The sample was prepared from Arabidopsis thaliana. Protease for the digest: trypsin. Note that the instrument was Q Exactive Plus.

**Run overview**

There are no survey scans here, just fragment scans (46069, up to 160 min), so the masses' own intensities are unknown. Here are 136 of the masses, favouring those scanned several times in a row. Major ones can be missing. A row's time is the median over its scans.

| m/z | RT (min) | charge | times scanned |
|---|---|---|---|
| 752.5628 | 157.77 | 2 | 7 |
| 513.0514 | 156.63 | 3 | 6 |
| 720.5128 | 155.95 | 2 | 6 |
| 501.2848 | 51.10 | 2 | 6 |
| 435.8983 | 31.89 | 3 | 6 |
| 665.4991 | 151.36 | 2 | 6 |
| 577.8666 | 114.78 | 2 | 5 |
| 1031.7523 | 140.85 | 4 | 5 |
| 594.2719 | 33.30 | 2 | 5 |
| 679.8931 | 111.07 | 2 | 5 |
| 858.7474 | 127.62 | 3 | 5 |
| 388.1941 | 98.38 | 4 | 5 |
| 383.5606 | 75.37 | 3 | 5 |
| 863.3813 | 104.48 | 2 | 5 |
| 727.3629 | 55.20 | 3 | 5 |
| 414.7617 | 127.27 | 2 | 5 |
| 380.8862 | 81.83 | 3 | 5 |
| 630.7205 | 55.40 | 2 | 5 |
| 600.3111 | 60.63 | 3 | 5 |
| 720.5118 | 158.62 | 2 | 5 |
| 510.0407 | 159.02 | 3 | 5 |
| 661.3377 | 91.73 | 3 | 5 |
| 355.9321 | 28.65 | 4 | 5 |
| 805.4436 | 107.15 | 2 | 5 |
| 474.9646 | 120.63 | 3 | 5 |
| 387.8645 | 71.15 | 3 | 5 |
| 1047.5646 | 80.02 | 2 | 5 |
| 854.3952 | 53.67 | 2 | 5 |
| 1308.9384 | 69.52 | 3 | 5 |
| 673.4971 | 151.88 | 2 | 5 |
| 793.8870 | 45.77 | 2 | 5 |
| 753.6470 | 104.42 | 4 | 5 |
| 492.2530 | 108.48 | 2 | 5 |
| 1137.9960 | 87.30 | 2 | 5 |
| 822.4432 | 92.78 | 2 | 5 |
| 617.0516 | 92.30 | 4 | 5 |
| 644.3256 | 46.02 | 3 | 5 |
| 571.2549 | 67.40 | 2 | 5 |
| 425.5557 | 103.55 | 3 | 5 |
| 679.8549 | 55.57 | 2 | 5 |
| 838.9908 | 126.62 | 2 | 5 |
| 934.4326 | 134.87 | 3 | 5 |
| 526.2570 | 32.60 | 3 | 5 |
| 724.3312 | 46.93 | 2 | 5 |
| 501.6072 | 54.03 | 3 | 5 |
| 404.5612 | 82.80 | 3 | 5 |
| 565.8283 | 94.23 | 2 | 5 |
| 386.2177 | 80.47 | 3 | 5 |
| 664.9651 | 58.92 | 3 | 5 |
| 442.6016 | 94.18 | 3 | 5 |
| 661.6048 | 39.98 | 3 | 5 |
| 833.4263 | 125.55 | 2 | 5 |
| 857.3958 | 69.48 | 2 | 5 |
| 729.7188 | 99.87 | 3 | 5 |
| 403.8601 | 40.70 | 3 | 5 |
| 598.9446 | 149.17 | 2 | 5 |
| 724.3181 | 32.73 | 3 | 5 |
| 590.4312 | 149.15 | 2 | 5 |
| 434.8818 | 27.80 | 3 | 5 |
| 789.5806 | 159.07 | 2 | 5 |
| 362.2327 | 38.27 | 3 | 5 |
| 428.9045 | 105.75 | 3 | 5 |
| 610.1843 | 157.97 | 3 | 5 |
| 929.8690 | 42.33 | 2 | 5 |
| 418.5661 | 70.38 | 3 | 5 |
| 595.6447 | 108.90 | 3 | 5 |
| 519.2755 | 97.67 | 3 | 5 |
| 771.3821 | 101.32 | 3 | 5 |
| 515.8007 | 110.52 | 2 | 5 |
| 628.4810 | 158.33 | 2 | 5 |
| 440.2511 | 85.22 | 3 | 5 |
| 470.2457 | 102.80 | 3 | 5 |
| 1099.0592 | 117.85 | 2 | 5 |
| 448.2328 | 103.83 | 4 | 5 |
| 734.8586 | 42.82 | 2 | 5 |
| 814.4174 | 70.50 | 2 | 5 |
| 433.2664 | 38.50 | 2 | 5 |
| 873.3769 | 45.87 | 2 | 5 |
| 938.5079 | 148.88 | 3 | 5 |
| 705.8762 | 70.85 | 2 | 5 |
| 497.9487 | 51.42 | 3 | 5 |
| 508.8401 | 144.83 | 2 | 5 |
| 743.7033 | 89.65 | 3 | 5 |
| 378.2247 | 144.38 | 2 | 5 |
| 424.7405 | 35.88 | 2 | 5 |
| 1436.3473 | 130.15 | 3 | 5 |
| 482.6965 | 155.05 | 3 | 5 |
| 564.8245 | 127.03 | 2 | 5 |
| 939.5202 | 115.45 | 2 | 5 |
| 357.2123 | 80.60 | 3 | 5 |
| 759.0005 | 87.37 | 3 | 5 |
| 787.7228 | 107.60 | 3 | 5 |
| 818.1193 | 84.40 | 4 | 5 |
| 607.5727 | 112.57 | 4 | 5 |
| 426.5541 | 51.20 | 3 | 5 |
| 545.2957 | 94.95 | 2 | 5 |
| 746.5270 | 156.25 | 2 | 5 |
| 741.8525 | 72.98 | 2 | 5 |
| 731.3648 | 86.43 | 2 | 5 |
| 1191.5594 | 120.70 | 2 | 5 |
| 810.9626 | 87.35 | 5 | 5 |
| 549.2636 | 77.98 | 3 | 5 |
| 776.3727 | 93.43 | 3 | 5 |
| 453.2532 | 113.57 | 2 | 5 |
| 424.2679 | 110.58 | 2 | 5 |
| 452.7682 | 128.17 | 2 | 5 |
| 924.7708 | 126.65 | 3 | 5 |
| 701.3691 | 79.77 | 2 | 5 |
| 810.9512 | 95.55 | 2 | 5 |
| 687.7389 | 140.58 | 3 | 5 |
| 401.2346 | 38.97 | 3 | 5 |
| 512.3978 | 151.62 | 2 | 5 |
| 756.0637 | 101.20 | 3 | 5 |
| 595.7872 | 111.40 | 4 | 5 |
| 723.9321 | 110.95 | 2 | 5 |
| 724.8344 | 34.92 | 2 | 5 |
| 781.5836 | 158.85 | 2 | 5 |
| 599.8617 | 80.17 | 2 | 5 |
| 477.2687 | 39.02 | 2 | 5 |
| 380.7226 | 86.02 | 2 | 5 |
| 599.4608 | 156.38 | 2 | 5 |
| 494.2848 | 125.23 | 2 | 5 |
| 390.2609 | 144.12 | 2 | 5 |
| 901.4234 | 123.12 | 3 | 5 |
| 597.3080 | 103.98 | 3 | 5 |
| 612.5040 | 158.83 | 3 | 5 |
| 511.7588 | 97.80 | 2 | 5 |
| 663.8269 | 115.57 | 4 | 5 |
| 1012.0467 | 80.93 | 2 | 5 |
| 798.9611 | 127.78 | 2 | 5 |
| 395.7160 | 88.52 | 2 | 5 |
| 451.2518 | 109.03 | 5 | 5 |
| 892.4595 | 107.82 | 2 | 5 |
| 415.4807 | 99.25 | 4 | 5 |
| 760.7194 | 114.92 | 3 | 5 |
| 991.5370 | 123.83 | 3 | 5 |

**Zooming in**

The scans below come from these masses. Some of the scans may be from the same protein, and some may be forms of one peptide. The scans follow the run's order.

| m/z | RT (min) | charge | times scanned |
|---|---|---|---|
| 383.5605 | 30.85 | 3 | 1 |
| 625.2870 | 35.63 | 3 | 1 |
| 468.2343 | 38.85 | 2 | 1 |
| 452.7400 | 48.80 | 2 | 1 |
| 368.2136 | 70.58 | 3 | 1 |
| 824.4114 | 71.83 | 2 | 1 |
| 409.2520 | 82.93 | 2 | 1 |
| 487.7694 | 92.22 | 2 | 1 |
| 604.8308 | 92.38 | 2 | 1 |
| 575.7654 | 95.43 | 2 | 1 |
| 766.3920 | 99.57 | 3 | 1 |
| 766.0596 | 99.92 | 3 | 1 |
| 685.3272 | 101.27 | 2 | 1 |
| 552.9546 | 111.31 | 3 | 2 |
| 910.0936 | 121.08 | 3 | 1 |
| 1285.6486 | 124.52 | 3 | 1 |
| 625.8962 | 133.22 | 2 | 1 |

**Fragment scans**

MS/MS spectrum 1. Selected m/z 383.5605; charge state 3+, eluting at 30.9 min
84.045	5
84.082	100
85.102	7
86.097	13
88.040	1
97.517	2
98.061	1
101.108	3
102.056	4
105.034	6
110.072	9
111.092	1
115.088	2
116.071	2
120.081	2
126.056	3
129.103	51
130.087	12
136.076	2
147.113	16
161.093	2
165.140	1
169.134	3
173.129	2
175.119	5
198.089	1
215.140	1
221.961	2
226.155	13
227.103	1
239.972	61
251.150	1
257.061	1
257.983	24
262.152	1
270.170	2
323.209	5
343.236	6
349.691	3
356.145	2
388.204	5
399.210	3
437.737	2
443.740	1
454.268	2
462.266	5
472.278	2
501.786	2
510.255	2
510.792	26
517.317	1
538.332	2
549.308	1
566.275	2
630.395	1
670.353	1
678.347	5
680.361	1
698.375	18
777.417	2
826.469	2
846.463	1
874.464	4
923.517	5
Matched peaks:
- 147.113: y1 +K
- 343.236: y3 +PV
- 472.278: y4 +E
- 698.375: y6 +PE
- 349.691: y6++
- 826.469: y7 +K
- 923.517: y8 +P
- 462.266: y8++
- 510.792: y9++ +P
- 226.155: b2 +KP
- 323.209: b3 +P
- 501.786: b9++
- 129.103: y1-H2O
- 130.087: y1-NH3
- 454.268: y4-H2O
- 680.361: y6-H2O
- 443.740: b8-NH3++
- 101.108: a1
- 356.145: internal PEE
- 549.308: internal PPKPE
- 678.347: internal PPKPEE
- 84.045: immonium E-H2O
- 84.082: immonium K-NH3
- 102.056: immonium E
ID: KPPKPEEPVK
Assignment confidence: 99%
Other candidates: -
Source protein: hypothetical protein (AT9943_LOCUS8151, A0A7G2ECE6)

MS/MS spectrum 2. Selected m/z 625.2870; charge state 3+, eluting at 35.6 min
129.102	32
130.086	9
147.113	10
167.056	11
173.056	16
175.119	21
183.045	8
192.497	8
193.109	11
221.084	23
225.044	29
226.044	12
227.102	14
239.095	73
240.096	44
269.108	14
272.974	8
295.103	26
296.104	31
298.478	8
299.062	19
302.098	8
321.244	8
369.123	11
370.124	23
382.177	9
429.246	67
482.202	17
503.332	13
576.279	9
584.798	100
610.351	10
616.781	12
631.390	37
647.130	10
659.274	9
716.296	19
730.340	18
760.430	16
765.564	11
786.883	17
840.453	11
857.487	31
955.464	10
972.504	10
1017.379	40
Matched peaks:
- 175.119: y1 +R
- 503.332: y4 +SKL
- 631.390: y5 +Q
- 760.430: y6 +E
- 857.487: y7 +P
- 429.246: y7++
- 972.504: y8 +D
- 786.883: y15++
- 173.056: b2 +DG
- 302.098: b3 +E
- 1017.379: b11
- 840.453: y7-NH3
ID: DGEGGGKDGEDPEQSKLR
Assignment confidence: 99%
Other candidates: -
Source protein: Protein SUPPRESSOR OF K(+) TRANSPORT GROWTH DEFECT 1 (SKD1, Q9ZNT0)

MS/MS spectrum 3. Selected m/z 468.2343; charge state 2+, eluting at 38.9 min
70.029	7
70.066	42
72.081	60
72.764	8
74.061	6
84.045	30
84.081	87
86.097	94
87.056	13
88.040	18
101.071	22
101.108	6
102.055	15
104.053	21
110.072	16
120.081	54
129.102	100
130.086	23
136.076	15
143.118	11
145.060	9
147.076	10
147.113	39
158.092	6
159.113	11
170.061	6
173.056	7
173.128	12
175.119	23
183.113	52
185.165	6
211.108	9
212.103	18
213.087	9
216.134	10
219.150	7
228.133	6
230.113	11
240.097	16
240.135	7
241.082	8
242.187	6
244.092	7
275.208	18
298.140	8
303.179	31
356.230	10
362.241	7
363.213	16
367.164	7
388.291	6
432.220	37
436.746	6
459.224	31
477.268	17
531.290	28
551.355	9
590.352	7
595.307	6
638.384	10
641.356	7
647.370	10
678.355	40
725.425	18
Matched peaks:
- 175.119: y1 +R
- 303.179: y2 +Q
- 432.220: y3 +E
- 531.290: y4 +V
- 678.355: y5 +F
- 158.092: y1-NH3
- 240.097: b2-H2O
- 241.082: b2-NH3
- 101.071: a1
- 230.113: a2
- 459.224: p-H2O++
- 72.081: immonium V
- 84.045: immonium E-H2O
- 102.055: immonium E
- 120.081: immonium F
ID: QEFVEQR
Assignment confidence: 99%
Other candidates: -
Source protein: Sorting nexin 2A (SNX2A, Q8L5Z7) (or a close relative)

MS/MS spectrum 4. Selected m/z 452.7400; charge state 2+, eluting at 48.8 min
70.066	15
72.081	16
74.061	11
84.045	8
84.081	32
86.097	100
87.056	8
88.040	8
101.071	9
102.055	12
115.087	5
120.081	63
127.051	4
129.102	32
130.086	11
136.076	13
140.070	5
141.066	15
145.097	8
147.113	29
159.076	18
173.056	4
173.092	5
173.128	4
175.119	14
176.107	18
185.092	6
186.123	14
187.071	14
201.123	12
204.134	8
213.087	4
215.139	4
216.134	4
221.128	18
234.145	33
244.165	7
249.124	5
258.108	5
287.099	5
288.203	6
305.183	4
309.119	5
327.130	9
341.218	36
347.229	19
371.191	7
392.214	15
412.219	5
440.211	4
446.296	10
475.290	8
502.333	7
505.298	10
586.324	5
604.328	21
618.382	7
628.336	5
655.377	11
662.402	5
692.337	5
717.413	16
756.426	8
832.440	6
Matched peaks:
- 147.113: y1 +K
- 234.145: y2 +S
- 305.183: y3 +A
- 505.298: y5 +SL
- 618.382: y6 +L
- 173.056: b2 +DG
- 287.099: b4 +GG
- 129.102: y1-H2O
- 130.086: y1-NH3
- 216.134: y2-H2O
- 88.040: a1
- 84.081: immonium K-NH3
- 86.097: immonium L/I
ID: DGGGLSLASK
Assignment confidence: 99%
Other candidates: -
Source protein: Vacuolar protein sorting-associated protein 54, chloroplastic (VPS54, F4JT76)

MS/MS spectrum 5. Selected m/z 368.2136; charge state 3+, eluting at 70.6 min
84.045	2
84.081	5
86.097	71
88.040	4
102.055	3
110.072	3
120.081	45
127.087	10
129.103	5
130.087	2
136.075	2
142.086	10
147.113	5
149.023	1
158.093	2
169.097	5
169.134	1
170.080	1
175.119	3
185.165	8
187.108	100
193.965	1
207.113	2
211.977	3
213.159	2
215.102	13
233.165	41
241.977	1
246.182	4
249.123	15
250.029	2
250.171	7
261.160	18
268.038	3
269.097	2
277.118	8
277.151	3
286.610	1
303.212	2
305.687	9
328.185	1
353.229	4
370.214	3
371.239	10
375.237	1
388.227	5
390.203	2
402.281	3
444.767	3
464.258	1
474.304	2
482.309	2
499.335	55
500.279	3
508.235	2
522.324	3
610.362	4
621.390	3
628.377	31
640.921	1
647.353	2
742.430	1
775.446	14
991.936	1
Matched peaks:
- 147.113: y1 +K
- 303.212: y2 +R
- 402.281: y3 +V
- 499.335: y4 +P
- 250.171: y4++
- 628.377: y5 +E
- 775.446: y6 +F
- 388.227: y6++
- 444.767: y7++ +L
- 215.102: b2 +DV
- 328.185: b3 +L
- 129.103: y1-H2O
- 130.087: y1-NH3
- 482.309: y4-NH3
- 610.362: y5-H2O
- 305.687: y5-H2O++
- 88.040: a1
- 187.108: a2
- 185.165: internal VL-CO
- 213.159: internal VL
- 233.165: internal LF-CO
- 249.123: internal FE-CO
- 261.160: internal LF
- 277.118: internal FE
- 353.229: internal PVR
- 390.203: internal LFE
- 84.045: immonium E-H2O
- 84.081: immonium K-NH3
- 86.097: immonium L/I
- 102.055: immonium E
- 120.081: immonium F
ID: DVLFEPVRK
Assignment confidence: 99%
Other candidates: -
Source protein: Protein SUPPRESSOR OF K(+) TRANSPORT GROWTH DEFECT 1 (SKD1, Q9ZNT0)

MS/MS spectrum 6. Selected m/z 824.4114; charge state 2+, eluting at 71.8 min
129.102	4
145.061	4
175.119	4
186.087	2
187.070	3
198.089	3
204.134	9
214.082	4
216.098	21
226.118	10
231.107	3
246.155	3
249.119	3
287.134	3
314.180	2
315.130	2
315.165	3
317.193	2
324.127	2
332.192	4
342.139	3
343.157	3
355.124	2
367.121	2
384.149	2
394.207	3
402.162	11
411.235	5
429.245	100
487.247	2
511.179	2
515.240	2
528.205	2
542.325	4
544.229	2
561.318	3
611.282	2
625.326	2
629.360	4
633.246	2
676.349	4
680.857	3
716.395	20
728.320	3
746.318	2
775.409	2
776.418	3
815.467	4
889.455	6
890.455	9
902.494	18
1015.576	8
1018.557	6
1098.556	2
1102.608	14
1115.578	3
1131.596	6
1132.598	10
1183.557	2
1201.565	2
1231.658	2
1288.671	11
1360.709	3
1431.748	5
Matched peaks:
- 204.134: y2 +GK
- 332.192: y3 +Q
- 429.245: y4 +P
- 542.325: y5 +I
- 629.360: y6 +S
- 716.395: y7 +S
- 815.467: y8 +V
- 902.494: y9 +S
- 1015.576: y10 +L
- 1102.608: y11 +S
- 1231.658: y12 +E
- 1288.671: y13 +G
- 145.061: b2 +GS
- 633.246: b7
- 129.102: y1-H2O
- 314.180: y3-H2O
- 315.165: y3-NH3
- 411.235: y4-H2O
- 214.082: b3-H2O
- 342.139: b4-H2O
- 528.205: b6-H2O
- 728.320: b8-H2O
- 1201.565: b13-H2O
- 186.087: internal QG
- 187.070: internal GE
- 226.118: internal PQ
- 315.130: internal QGE
ID: GSSQGESLSVSSIPQGK
Assignment confidence: 99%
Other candidates: -
Source protein: hypothetical protein (AT9943_LOCUS8151, A0A7G2ECE6)
Likely also present: SQADINKNVDMIAAR, 2+, precursor 823.42. Ions: y1 175.119, b2 216.098, y2 246.155, b3 287.134, y3 317.193, b4 402.162, y5 561.318, y7 775.409, y8 889.455, y10 1131.596

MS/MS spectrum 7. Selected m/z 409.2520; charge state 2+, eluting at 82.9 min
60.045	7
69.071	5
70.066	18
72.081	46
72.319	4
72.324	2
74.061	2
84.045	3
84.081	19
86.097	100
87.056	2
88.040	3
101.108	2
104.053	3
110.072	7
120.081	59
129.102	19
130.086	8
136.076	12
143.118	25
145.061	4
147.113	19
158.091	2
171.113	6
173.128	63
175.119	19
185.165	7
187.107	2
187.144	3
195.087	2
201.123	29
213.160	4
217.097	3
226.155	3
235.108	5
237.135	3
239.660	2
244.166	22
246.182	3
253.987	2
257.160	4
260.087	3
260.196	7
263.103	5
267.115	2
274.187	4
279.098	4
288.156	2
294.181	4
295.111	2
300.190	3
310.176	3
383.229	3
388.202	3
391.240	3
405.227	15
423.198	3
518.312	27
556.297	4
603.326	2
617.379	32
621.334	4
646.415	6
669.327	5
Matched peaks:
- 175.119: y1 +R
- 274.187: y2 +V
- 405.227: y3 +M
- 518.312: y4 +L
- 617.379: y5 +V
- 201.123: b2 +SL
- 300.190: b3 +V
- 158.091: y1-NH3
- 257.160: y2-NH3
- 388.202: y3-NH3
- 60.045: a1
- 173.128: a2
- 185.165: internal LV-CO
- 213.160: internal LV
- 72.081: immonium V
- 86.097: immonium L/I
- 104.053: immonium M
ID: SLVLMVR
Assignment confidence: 99%
Other candidates: -
Source protein: Acetyl-coenzyme A synthetase, chloroplastic/glyoxysomal (ACS, B9DGD6)

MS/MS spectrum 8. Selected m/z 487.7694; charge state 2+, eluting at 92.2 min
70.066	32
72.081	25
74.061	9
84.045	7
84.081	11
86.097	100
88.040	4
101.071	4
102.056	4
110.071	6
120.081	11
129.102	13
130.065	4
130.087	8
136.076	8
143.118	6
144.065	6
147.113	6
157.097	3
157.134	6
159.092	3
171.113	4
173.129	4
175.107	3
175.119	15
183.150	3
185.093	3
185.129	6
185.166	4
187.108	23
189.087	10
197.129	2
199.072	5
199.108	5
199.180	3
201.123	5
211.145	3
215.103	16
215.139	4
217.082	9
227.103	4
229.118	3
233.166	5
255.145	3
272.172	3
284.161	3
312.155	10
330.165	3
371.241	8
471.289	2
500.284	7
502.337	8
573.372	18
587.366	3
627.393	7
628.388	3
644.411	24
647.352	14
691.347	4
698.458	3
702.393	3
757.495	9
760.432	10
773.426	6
Compared with scan 5, this peptide measures about 128.09 Da lighter. The peaks in common include scan 5's b2. Shifted by that mass: scan 5's y2 to 175.119 (y1 here), y4 to 371.241 (y3 here), y5 to 500.284 (y4 here), y6 to 647.352 (y5 here).
Matched peaks:
- 175.119: y1 +R
- 371.241: y3 +PV
- 500.284: y4 +E
- 647.352: y5 +F
- 760.432: y6 +L
- 215.103: b2 +DV
- 88.040: a1
- 187.108: a2
- 197.129: internal PV
- 199.108: internal EP-CO
- 227.103: internal EP
- 70.066: immonium P
- 72.081: immonium V
- 84.045: immonium E-H2O
- 86.097: immonium L/I
- 102.056: immonium E
- 120.081: immonium F
ID: DVLFEPVR
Assignment confidence: 98%
Other candidates: -
Source protein: Protein SUPPRESSOR OF K(+) TRANSPORT GROWTH DEFECT 1 (SKD1, Q9ZNT0)

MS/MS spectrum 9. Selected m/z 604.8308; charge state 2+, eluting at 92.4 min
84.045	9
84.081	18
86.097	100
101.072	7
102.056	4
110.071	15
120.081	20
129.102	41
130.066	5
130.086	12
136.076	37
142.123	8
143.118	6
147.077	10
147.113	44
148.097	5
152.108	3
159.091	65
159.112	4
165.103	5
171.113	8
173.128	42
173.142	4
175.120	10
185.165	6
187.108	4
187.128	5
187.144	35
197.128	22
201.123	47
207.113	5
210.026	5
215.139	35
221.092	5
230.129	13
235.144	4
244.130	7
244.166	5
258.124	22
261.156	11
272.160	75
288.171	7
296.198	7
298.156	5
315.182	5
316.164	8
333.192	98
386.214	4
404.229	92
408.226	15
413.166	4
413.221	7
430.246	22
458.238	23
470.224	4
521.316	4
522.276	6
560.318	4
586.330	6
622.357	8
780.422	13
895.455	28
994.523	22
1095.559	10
Matched peaks:
- 147.113: y1 +K
- 261.156: y2 +N
- 408.226: y3 +F
- 521.316: y4 +L
- 622.357: y5 +T
- 780.422: y7 +SA
- 895.455: y8 +D
- 994.523: y9 +V
- 1095.559: y10 +T
- 215.139: b2 +IT
- 129.102: y1-H2O
- 130.086: y1-NH3
- 244.130: y2-NH3
- 197.128: b2-H2O
- 296.198: b3-H2O
- 187.144: a2
- 84.081: immonium K-NH3
- 86.097: immonium L/I
- 120.081: immonium F
ID: ITVDSATLFNK
Assignment confidence: 99%
Other candidates: -
Source protein: 1-deoxy-D-xylulose 5-phosphate reductoisomerase, chloroplastic (DXR, Q9XFS9)

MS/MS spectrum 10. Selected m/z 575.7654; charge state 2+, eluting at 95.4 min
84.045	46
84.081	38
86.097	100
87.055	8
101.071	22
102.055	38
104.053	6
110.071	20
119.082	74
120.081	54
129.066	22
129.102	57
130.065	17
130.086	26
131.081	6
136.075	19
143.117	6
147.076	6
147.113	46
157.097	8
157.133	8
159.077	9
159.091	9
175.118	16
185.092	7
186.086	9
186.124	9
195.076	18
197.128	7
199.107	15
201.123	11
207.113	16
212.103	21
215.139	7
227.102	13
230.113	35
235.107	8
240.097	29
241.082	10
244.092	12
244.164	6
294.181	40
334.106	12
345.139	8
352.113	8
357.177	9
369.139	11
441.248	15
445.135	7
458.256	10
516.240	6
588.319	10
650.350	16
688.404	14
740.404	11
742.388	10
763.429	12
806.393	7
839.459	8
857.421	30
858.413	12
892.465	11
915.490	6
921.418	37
Matched peaks:
- 147.113: y1 +K
- 294.181: y2 +F
- 441.248: y3 +F
- 588.319: y4 +F
- 806.393: y6 +AM[+15.9949]
- 921.418: y7 +D
- 230.113: b2 +TQ
- 345.139: b3 +D
- 129.102: y1-H2O
- 130.086: y1-NH3
- 742.388: y6-CH4SO
- 857.421: y7-CH4SO
- 516.240: y8-H2O++
- 212.103: b2-H2O
- 334.106: internal DAM[+15.9949]
- 84.045: immonium Q-NH3
- 84.081: immonium K-NH3
- 101.071: immonium Q
- 104.053: immonium M
- 120.081: immonium F
ID: TQDAM[+15.9949]FFFK
Assignment confidence: 99%
Other candidates: -
Source protein: Protein SUPPRESSOR OF K(+) TRANSPORT GROWTH DEFECT 1 (SKD1, Q9ZNT0)

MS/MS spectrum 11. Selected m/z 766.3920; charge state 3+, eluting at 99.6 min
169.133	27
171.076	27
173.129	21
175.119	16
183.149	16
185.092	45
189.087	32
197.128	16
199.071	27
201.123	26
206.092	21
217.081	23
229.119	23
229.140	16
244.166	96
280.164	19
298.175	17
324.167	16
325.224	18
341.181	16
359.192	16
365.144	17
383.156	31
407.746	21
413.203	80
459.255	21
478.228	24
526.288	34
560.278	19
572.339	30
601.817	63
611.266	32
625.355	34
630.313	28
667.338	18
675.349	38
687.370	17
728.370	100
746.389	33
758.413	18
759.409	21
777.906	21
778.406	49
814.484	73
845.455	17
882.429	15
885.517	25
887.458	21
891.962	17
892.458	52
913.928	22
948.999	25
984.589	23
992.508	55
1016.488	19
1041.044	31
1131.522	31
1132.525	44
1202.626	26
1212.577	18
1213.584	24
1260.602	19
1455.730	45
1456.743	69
Matched peaks:
- 244.166: y2 +PK
- 459.255: y4 +SQ
- 572.339: y5 +I
- 687.370: y6 +D
- 758.413: y7 +A
- 887.458: y8 +E
- 1016.488: y9 +E
- 1131.522: y10 +D
- 630.313: y11++ +K
- 1455.730: y13 +PV
- 728.370: y13++
- 777.906: y14++ +V
- 891.962: y16++ +DI
- 217.081: b2 +ES
- 199.071: b2-H2O
- 383.156: b4-H2O
- 611.266: b6-H2O
- 189.087: a2
- 280.164: internal PSL-H2O
- 298.175: internal PSL
- 325.224: internal PVK
- 413.203: internal PSLD
- 526.288: internal PSLDI
- 625.355: internal PSLDIV
- 778.406: y14++ iso1
- 892.458: y16++ iso1
- 1132.525: y10 iso1
- 1456.743: y13 iso1
ID: ESPSLDIVPVKDEEADISQPK with an M+1 precursor
Assignment confidence: 99%
Other candidates: -
Source protein: hypothetical protein (AT9943_LOCUS8151, A0A7G2ECE6)

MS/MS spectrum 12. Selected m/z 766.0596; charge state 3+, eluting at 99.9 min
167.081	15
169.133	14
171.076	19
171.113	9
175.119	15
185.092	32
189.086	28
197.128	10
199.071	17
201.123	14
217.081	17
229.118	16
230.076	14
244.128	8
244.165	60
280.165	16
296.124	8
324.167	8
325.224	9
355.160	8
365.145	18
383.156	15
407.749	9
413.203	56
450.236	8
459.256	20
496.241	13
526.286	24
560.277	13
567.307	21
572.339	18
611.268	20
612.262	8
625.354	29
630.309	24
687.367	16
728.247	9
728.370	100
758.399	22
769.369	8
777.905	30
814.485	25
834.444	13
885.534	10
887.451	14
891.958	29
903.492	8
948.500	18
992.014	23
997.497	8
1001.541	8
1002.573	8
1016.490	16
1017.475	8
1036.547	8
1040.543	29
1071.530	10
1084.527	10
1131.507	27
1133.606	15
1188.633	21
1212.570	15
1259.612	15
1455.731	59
Matched peaks:
- 244.165: y2 +PK
- 459.256: y4 +SQ
- 572.339: y5 +I
- 687.367: y6 +D
- 758.399: y7 +A
- 887.451: y8 +E
- 1016.490: y9 +E
- 1131.507: y10 +D
- 1259.612: y11 +K
- 630.309: y11++
- 1455.731: y13 +PV
- 728.370: y13++
- 777.905: y14++ +V
- 834.444: y15++ +I
- 891.958: y16++ +D
- 948.500: y17++ +L
- 992.014: y18++ +S
- 1040.543: y19++ +P
- 217.081: b2 +ES
- 199.071: b2-H2O
- 296.124: b3-H2O
- 383.156: b4-H2O
- 496.241: b5-H2O
- 611.268: b6-H2O
- 189.086: a2
- 167.081: internal SP-H2O
- 169.133: internal VP-CO
- 185.092: internal SP
- 197.128: internal VP
- 201.123: internal SL
- 229.118: internal LD
- 244.128: internal KD
- 325.224: internal PVK
- 413.203: internal PSLD
- 526.286: internal PSLDI
- 625.354: internal PSLDIV
ID: ESPSLDIVPVKDEEADISQPK
Assignment confidence: 99%
Other candidates: -
Source protein: hypothetical protein (AT9943_LOCUS8151, A0A7G2ECE6)

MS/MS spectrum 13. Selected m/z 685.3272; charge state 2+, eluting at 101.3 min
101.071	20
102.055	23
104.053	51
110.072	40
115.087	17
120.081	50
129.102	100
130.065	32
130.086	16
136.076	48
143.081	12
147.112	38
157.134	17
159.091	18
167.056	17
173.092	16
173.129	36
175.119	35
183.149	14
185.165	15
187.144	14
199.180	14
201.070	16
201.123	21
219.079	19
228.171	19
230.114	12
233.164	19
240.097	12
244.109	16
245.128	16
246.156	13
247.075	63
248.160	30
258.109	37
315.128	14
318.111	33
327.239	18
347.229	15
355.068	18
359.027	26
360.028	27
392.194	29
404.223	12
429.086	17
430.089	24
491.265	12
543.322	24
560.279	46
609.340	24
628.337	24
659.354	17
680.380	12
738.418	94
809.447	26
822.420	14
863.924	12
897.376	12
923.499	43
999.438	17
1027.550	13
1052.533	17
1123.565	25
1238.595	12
Matched peaks:
- 147.112: y1 +K
- 248.160: y2 +T
- 347.229: y3 +V
- 738.418: y6 +PFF
- 809.447: y7 +A
- 923.499: y8 +N
- 1052.533: y9 +E
- 1123.565: y10 +A
- 1238.595: y11 +D
- 247.075: b2 +MD
- 318.111: b3 +A
- 129.102: y1-H2O
- 130.086: y1-NH3
- 219.079: a2
- 315.128: internal AEN
- 392.194: internal PFF
- 491.265: internal PFFV
- 102.055: immonium E
- 104.053: immonium M
- 120.081: immonium F
ID: MDAENAPFFVTK
Assignment confidence: 99%
Other candidates: -
Source protein: Thioredoxin domain-containing protein PLP3B (PLP3B, Q8LCV1)

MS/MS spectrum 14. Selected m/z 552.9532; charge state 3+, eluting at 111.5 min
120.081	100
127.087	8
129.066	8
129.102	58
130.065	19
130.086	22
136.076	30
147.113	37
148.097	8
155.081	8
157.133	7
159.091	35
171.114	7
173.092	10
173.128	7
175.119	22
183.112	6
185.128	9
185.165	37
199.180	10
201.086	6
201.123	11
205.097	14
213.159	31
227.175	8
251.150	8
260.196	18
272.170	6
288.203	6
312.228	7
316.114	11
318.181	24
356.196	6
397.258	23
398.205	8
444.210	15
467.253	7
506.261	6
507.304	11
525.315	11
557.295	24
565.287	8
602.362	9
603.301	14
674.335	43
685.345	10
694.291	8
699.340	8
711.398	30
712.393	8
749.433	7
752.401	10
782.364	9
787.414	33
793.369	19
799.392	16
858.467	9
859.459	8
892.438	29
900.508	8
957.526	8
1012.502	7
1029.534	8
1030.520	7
Matched peaks:
- 147.113: y1 +K
- 260.196: y2 +L
- 397.258: y3 +H
- 525.315: y4 +Q
- 711.398: y5 +W
- 356.196: y5++
- 858.467: y6 +F
- 1029.534: y8 +GN
- 444.210: b4
- 557.295: b5 +L
- 685.345: b7 +AG
- 799.392: b8 +N
- 699.340: b12++
- 129.102: y1-H2O
- 130.086: y1-NH3
- 507.304: y4-H2O
- 1012.502: y8-NH3
- 183.112: b2-NH3
- 782.364: b8-NH3
- 316.114: internal AED
- 565.287: internal WQHL
- 120.081: immonium F
- 159.091: immonium W
ID: KAEDLAGNFWQHLK
Assignment confidence: 99%
Other candidates: -
Source protein: GEM-like protein 1 (FIP1, Q9SE96)

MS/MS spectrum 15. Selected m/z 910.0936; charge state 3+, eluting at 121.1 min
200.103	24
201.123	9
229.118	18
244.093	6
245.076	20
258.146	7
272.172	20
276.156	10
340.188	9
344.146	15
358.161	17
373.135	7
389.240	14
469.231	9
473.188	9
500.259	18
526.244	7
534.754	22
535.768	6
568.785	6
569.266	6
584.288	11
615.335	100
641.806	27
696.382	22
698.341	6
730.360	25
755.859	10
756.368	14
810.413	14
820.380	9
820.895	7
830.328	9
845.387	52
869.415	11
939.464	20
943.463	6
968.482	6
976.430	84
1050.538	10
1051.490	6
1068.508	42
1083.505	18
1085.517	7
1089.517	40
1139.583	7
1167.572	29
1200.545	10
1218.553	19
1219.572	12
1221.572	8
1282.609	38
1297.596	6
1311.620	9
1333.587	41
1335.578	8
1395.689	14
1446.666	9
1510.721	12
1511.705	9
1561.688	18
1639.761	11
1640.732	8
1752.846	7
Matched peaks:
- 276.156: y2 +EK
- 389.240: y3 +L
- 615.335: y5 +PE
- 730.360: y6 +D
- 845.387: y7 +D
- 976.430: y8 +M
- 1089.517: y9 +L
- 1218.553: y10 +E
- 1333.587: y11 +D
- 1446.666: y12 +L
- 1561.688: y13 +D
- 200.103: b2 +AQ
- 500.259: b5 +GSR
- 696.382: b7 +PV
- 810.413: b8 +N
- 939.464: b9 +E
- 1068.508: b10 +E
- 534.754: b10++
- 1167.572: b11 +V
- 584.288: b11++
- 1282.609: b12 +D
- 641.806: b12++
- 1395.689: b13 +L
- 698.341: b13++
- 1510.721: b14 +D
- 755.859: b14++
- 1639.761: b15 +E
- 820.380: b15++
- 1752.846: b16 +L
- 258.146: y2-H2O
- 1200.545: y10-H2O
- 1051.490: b10-NH3
- 526.244: b10-NH3++
- 1139.583: a11
- 201.123: internal EV-CO
- 229.118: internal EV
- 244.093: internal NE
- 245.076: internal DE
- 340.188: internal PEL
- 344.146: internal EVD
- 358.161: internal EEV
- 373.135: internal NEE
- 469.231: internal PELE
- 473.188: internal EEVD
- 756.368: b14++ iso1
ID: AQGSRPVNEEVDLDELMDDPELEK
Assignment confidence: 99%
Other candidates: -
Source protein: Thioredoxin domain-containing protein PLP3B (PLP3B, Q8LCV1)

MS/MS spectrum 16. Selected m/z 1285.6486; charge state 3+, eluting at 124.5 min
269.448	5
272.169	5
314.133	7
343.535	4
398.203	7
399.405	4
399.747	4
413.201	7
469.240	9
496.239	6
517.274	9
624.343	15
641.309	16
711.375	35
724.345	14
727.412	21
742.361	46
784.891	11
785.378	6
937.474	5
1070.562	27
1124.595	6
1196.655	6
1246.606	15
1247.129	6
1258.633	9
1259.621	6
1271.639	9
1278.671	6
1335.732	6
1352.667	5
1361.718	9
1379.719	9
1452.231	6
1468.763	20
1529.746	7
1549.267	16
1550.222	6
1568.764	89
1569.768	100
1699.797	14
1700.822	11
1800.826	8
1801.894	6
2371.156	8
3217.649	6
Matched peaks:
- 272.169: y2 +PR
- 624.343: y6
- 711.375: y7 +S
- 1070.562: y10 +PYV
- 1271.639: y12 +SN
- 1568.764: y15 +PAE
- 784.891: y15++
- 641.309: b6
- 742.361: b7 +T
- 1258.633: b12
- 1468.763: b14 +PI
- 724.345: b7-H2O
- 314.133: internal DPT
- 398.203: internal PTGAA
- 413.201: internal PTDV
- 469.240: internal PTGAAA
- 517.274: internal PPPPQ
- 1569.768: y15 iso1
ID: LDPTDVTPPPPQPIPTGAAATTM[+15.9949]PAESNPYVSPSPAPR with an M+1 precursor
Assignment confidence: 60%
Other candidates: LDPTDVTPPPPQPIP[+15.9949]TGAAATTMPAESNPYVSPSPAPR with an M+1 precursor, 25%
The fragments leave the site open.
Source protein: GEM-like protein 1 (FIP1, Q9SE96)

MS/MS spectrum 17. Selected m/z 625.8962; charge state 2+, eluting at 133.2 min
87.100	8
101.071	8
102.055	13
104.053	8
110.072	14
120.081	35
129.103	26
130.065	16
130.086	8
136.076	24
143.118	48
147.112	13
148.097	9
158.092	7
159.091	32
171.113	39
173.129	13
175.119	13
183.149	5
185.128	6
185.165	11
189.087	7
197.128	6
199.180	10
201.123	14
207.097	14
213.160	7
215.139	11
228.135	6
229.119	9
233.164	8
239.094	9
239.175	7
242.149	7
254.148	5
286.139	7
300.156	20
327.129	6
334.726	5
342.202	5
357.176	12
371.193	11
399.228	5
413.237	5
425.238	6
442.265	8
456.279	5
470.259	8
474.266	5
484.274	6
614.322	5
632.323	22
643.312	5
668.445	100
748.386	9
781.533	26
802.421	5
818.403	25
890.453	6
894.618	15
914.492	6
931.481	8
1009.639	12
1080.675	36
Matched peaks:
- 175.119: y1 +R
- 668.445: y6
- 334.726: y6++
- 781.533: y7 +L
- 894.618: y8 +L
- 1009.639: y9 +D
- 1080.675: y10 +A
- 171.113: b2 +AV
- 242.149: b3 +A
- 357.176: b4 +D
- 470.259: b5 +L
- 158.092: y1-NH3
- 143.118: a2
- 442.265: a5
- 286.139: internal VAD
- 300.156: internal ADL
- 342.202: internal DLL
- 413.237: internal ADLL
ID: AVADLLPILVAR
Assignment confidence: 99%
Other candidates: -
Source protein: Vacuolar protein sorting-associated protein 54, chloroplastic (VPS54, F4JT76)

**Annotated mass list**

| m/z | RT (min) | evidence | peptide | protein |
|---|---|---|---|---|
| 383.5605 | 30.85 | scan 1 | KPPKPEEPVK | hypothetical protein (A0A7G2ECE6) |
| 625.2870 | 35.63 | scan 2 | DGEGGGKDGEDPEQSKLR | SKD1 |
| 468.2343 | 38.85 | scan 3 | QEFVEQR | SNX2A (or a close relative) |
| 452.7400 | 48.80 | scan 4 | DGGGLSLASK | VPS54 |
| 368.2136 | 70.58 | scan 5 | DVLFEPVRK | SKD1 |
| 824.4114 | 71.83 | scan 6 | GSSQGESLSVSSIPQGK | hypothetical protein (A0A7G2ECE6) |
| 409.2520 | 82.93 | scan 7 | SLVLMVR | ACS |
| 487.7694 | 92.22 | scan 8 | DVLFEPVR | SKD1 |
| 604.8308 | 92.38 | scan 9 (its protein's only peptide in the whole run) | ITVDSATLFNK | DXR (rests on one peptide) |
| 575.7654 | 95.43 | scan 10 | TQDAM[+15.9949]FFFK | SKD1 |
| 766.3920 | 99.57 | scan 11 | ESPSLDIVPVKDEEADISQPK with an M+1 precursor | hypothetical protein (A0A7G2ECE6) |
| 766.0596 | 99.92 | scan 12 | ESPSLDIVPVKDEEADISQPK | hypothetical protein (A0A7G2ECE6) |
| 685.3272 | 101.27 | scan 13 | MDAENAPFFVTK | PLP3B |
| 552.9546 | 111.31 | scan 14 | KAEDLAGNFWQHLK | FIP1 |
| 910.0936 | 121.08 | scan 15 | AQGSRPVNEEVDLDELMDDPELEK | PLP3B |
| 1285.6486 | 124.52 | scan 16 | LDPTDVTPPPPQPIPTGAAATTM[+15.9949]PAESNPYVSPSPAPR with an M+1 precursor (site uncertain) | FIP1 |
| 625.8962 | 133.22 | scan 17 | AVADLLPILVAR | VPS54 |

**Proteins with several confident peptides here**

- Scans 1, 6, 11 and 12: 3 peptides of hypothetical protein (AT9943_LOCUS8151, A0A7G2ECE6). These scans cover residues 224-233, 339-355 and 421-441 of its 630 residues.
- Scans 2, 5, 8 and 10: 4 peptides of Protein SUPPRESSOR OF K(+) TRANSPORT GROWTH DEFECT 1 (SKD1, Q9ZNT0). These scans cover residues 98-115 and 345-362 of its 435 residues.
- Scans 4 and 17: 2 peptides of Vacuolar protein sorting-associated protein 54, chloroplastic (VPS54, F4JT76). These scans cover residues 416-427 and 442-451 of its 1034 residues.
- Scans 13 and 15: 2 peptides of Thioredoxin domain-containing protein PLP3B (PLP3B, Q8LCV1). These scans cover residues 36-59 and 138-149 of its 230 residues.
- Scans 14 and 16: 2 peptides of GEM-like protein 1 (FIP1, Q9SE96). These scans cover residues 38-75 and 98-111 of its 259 residues.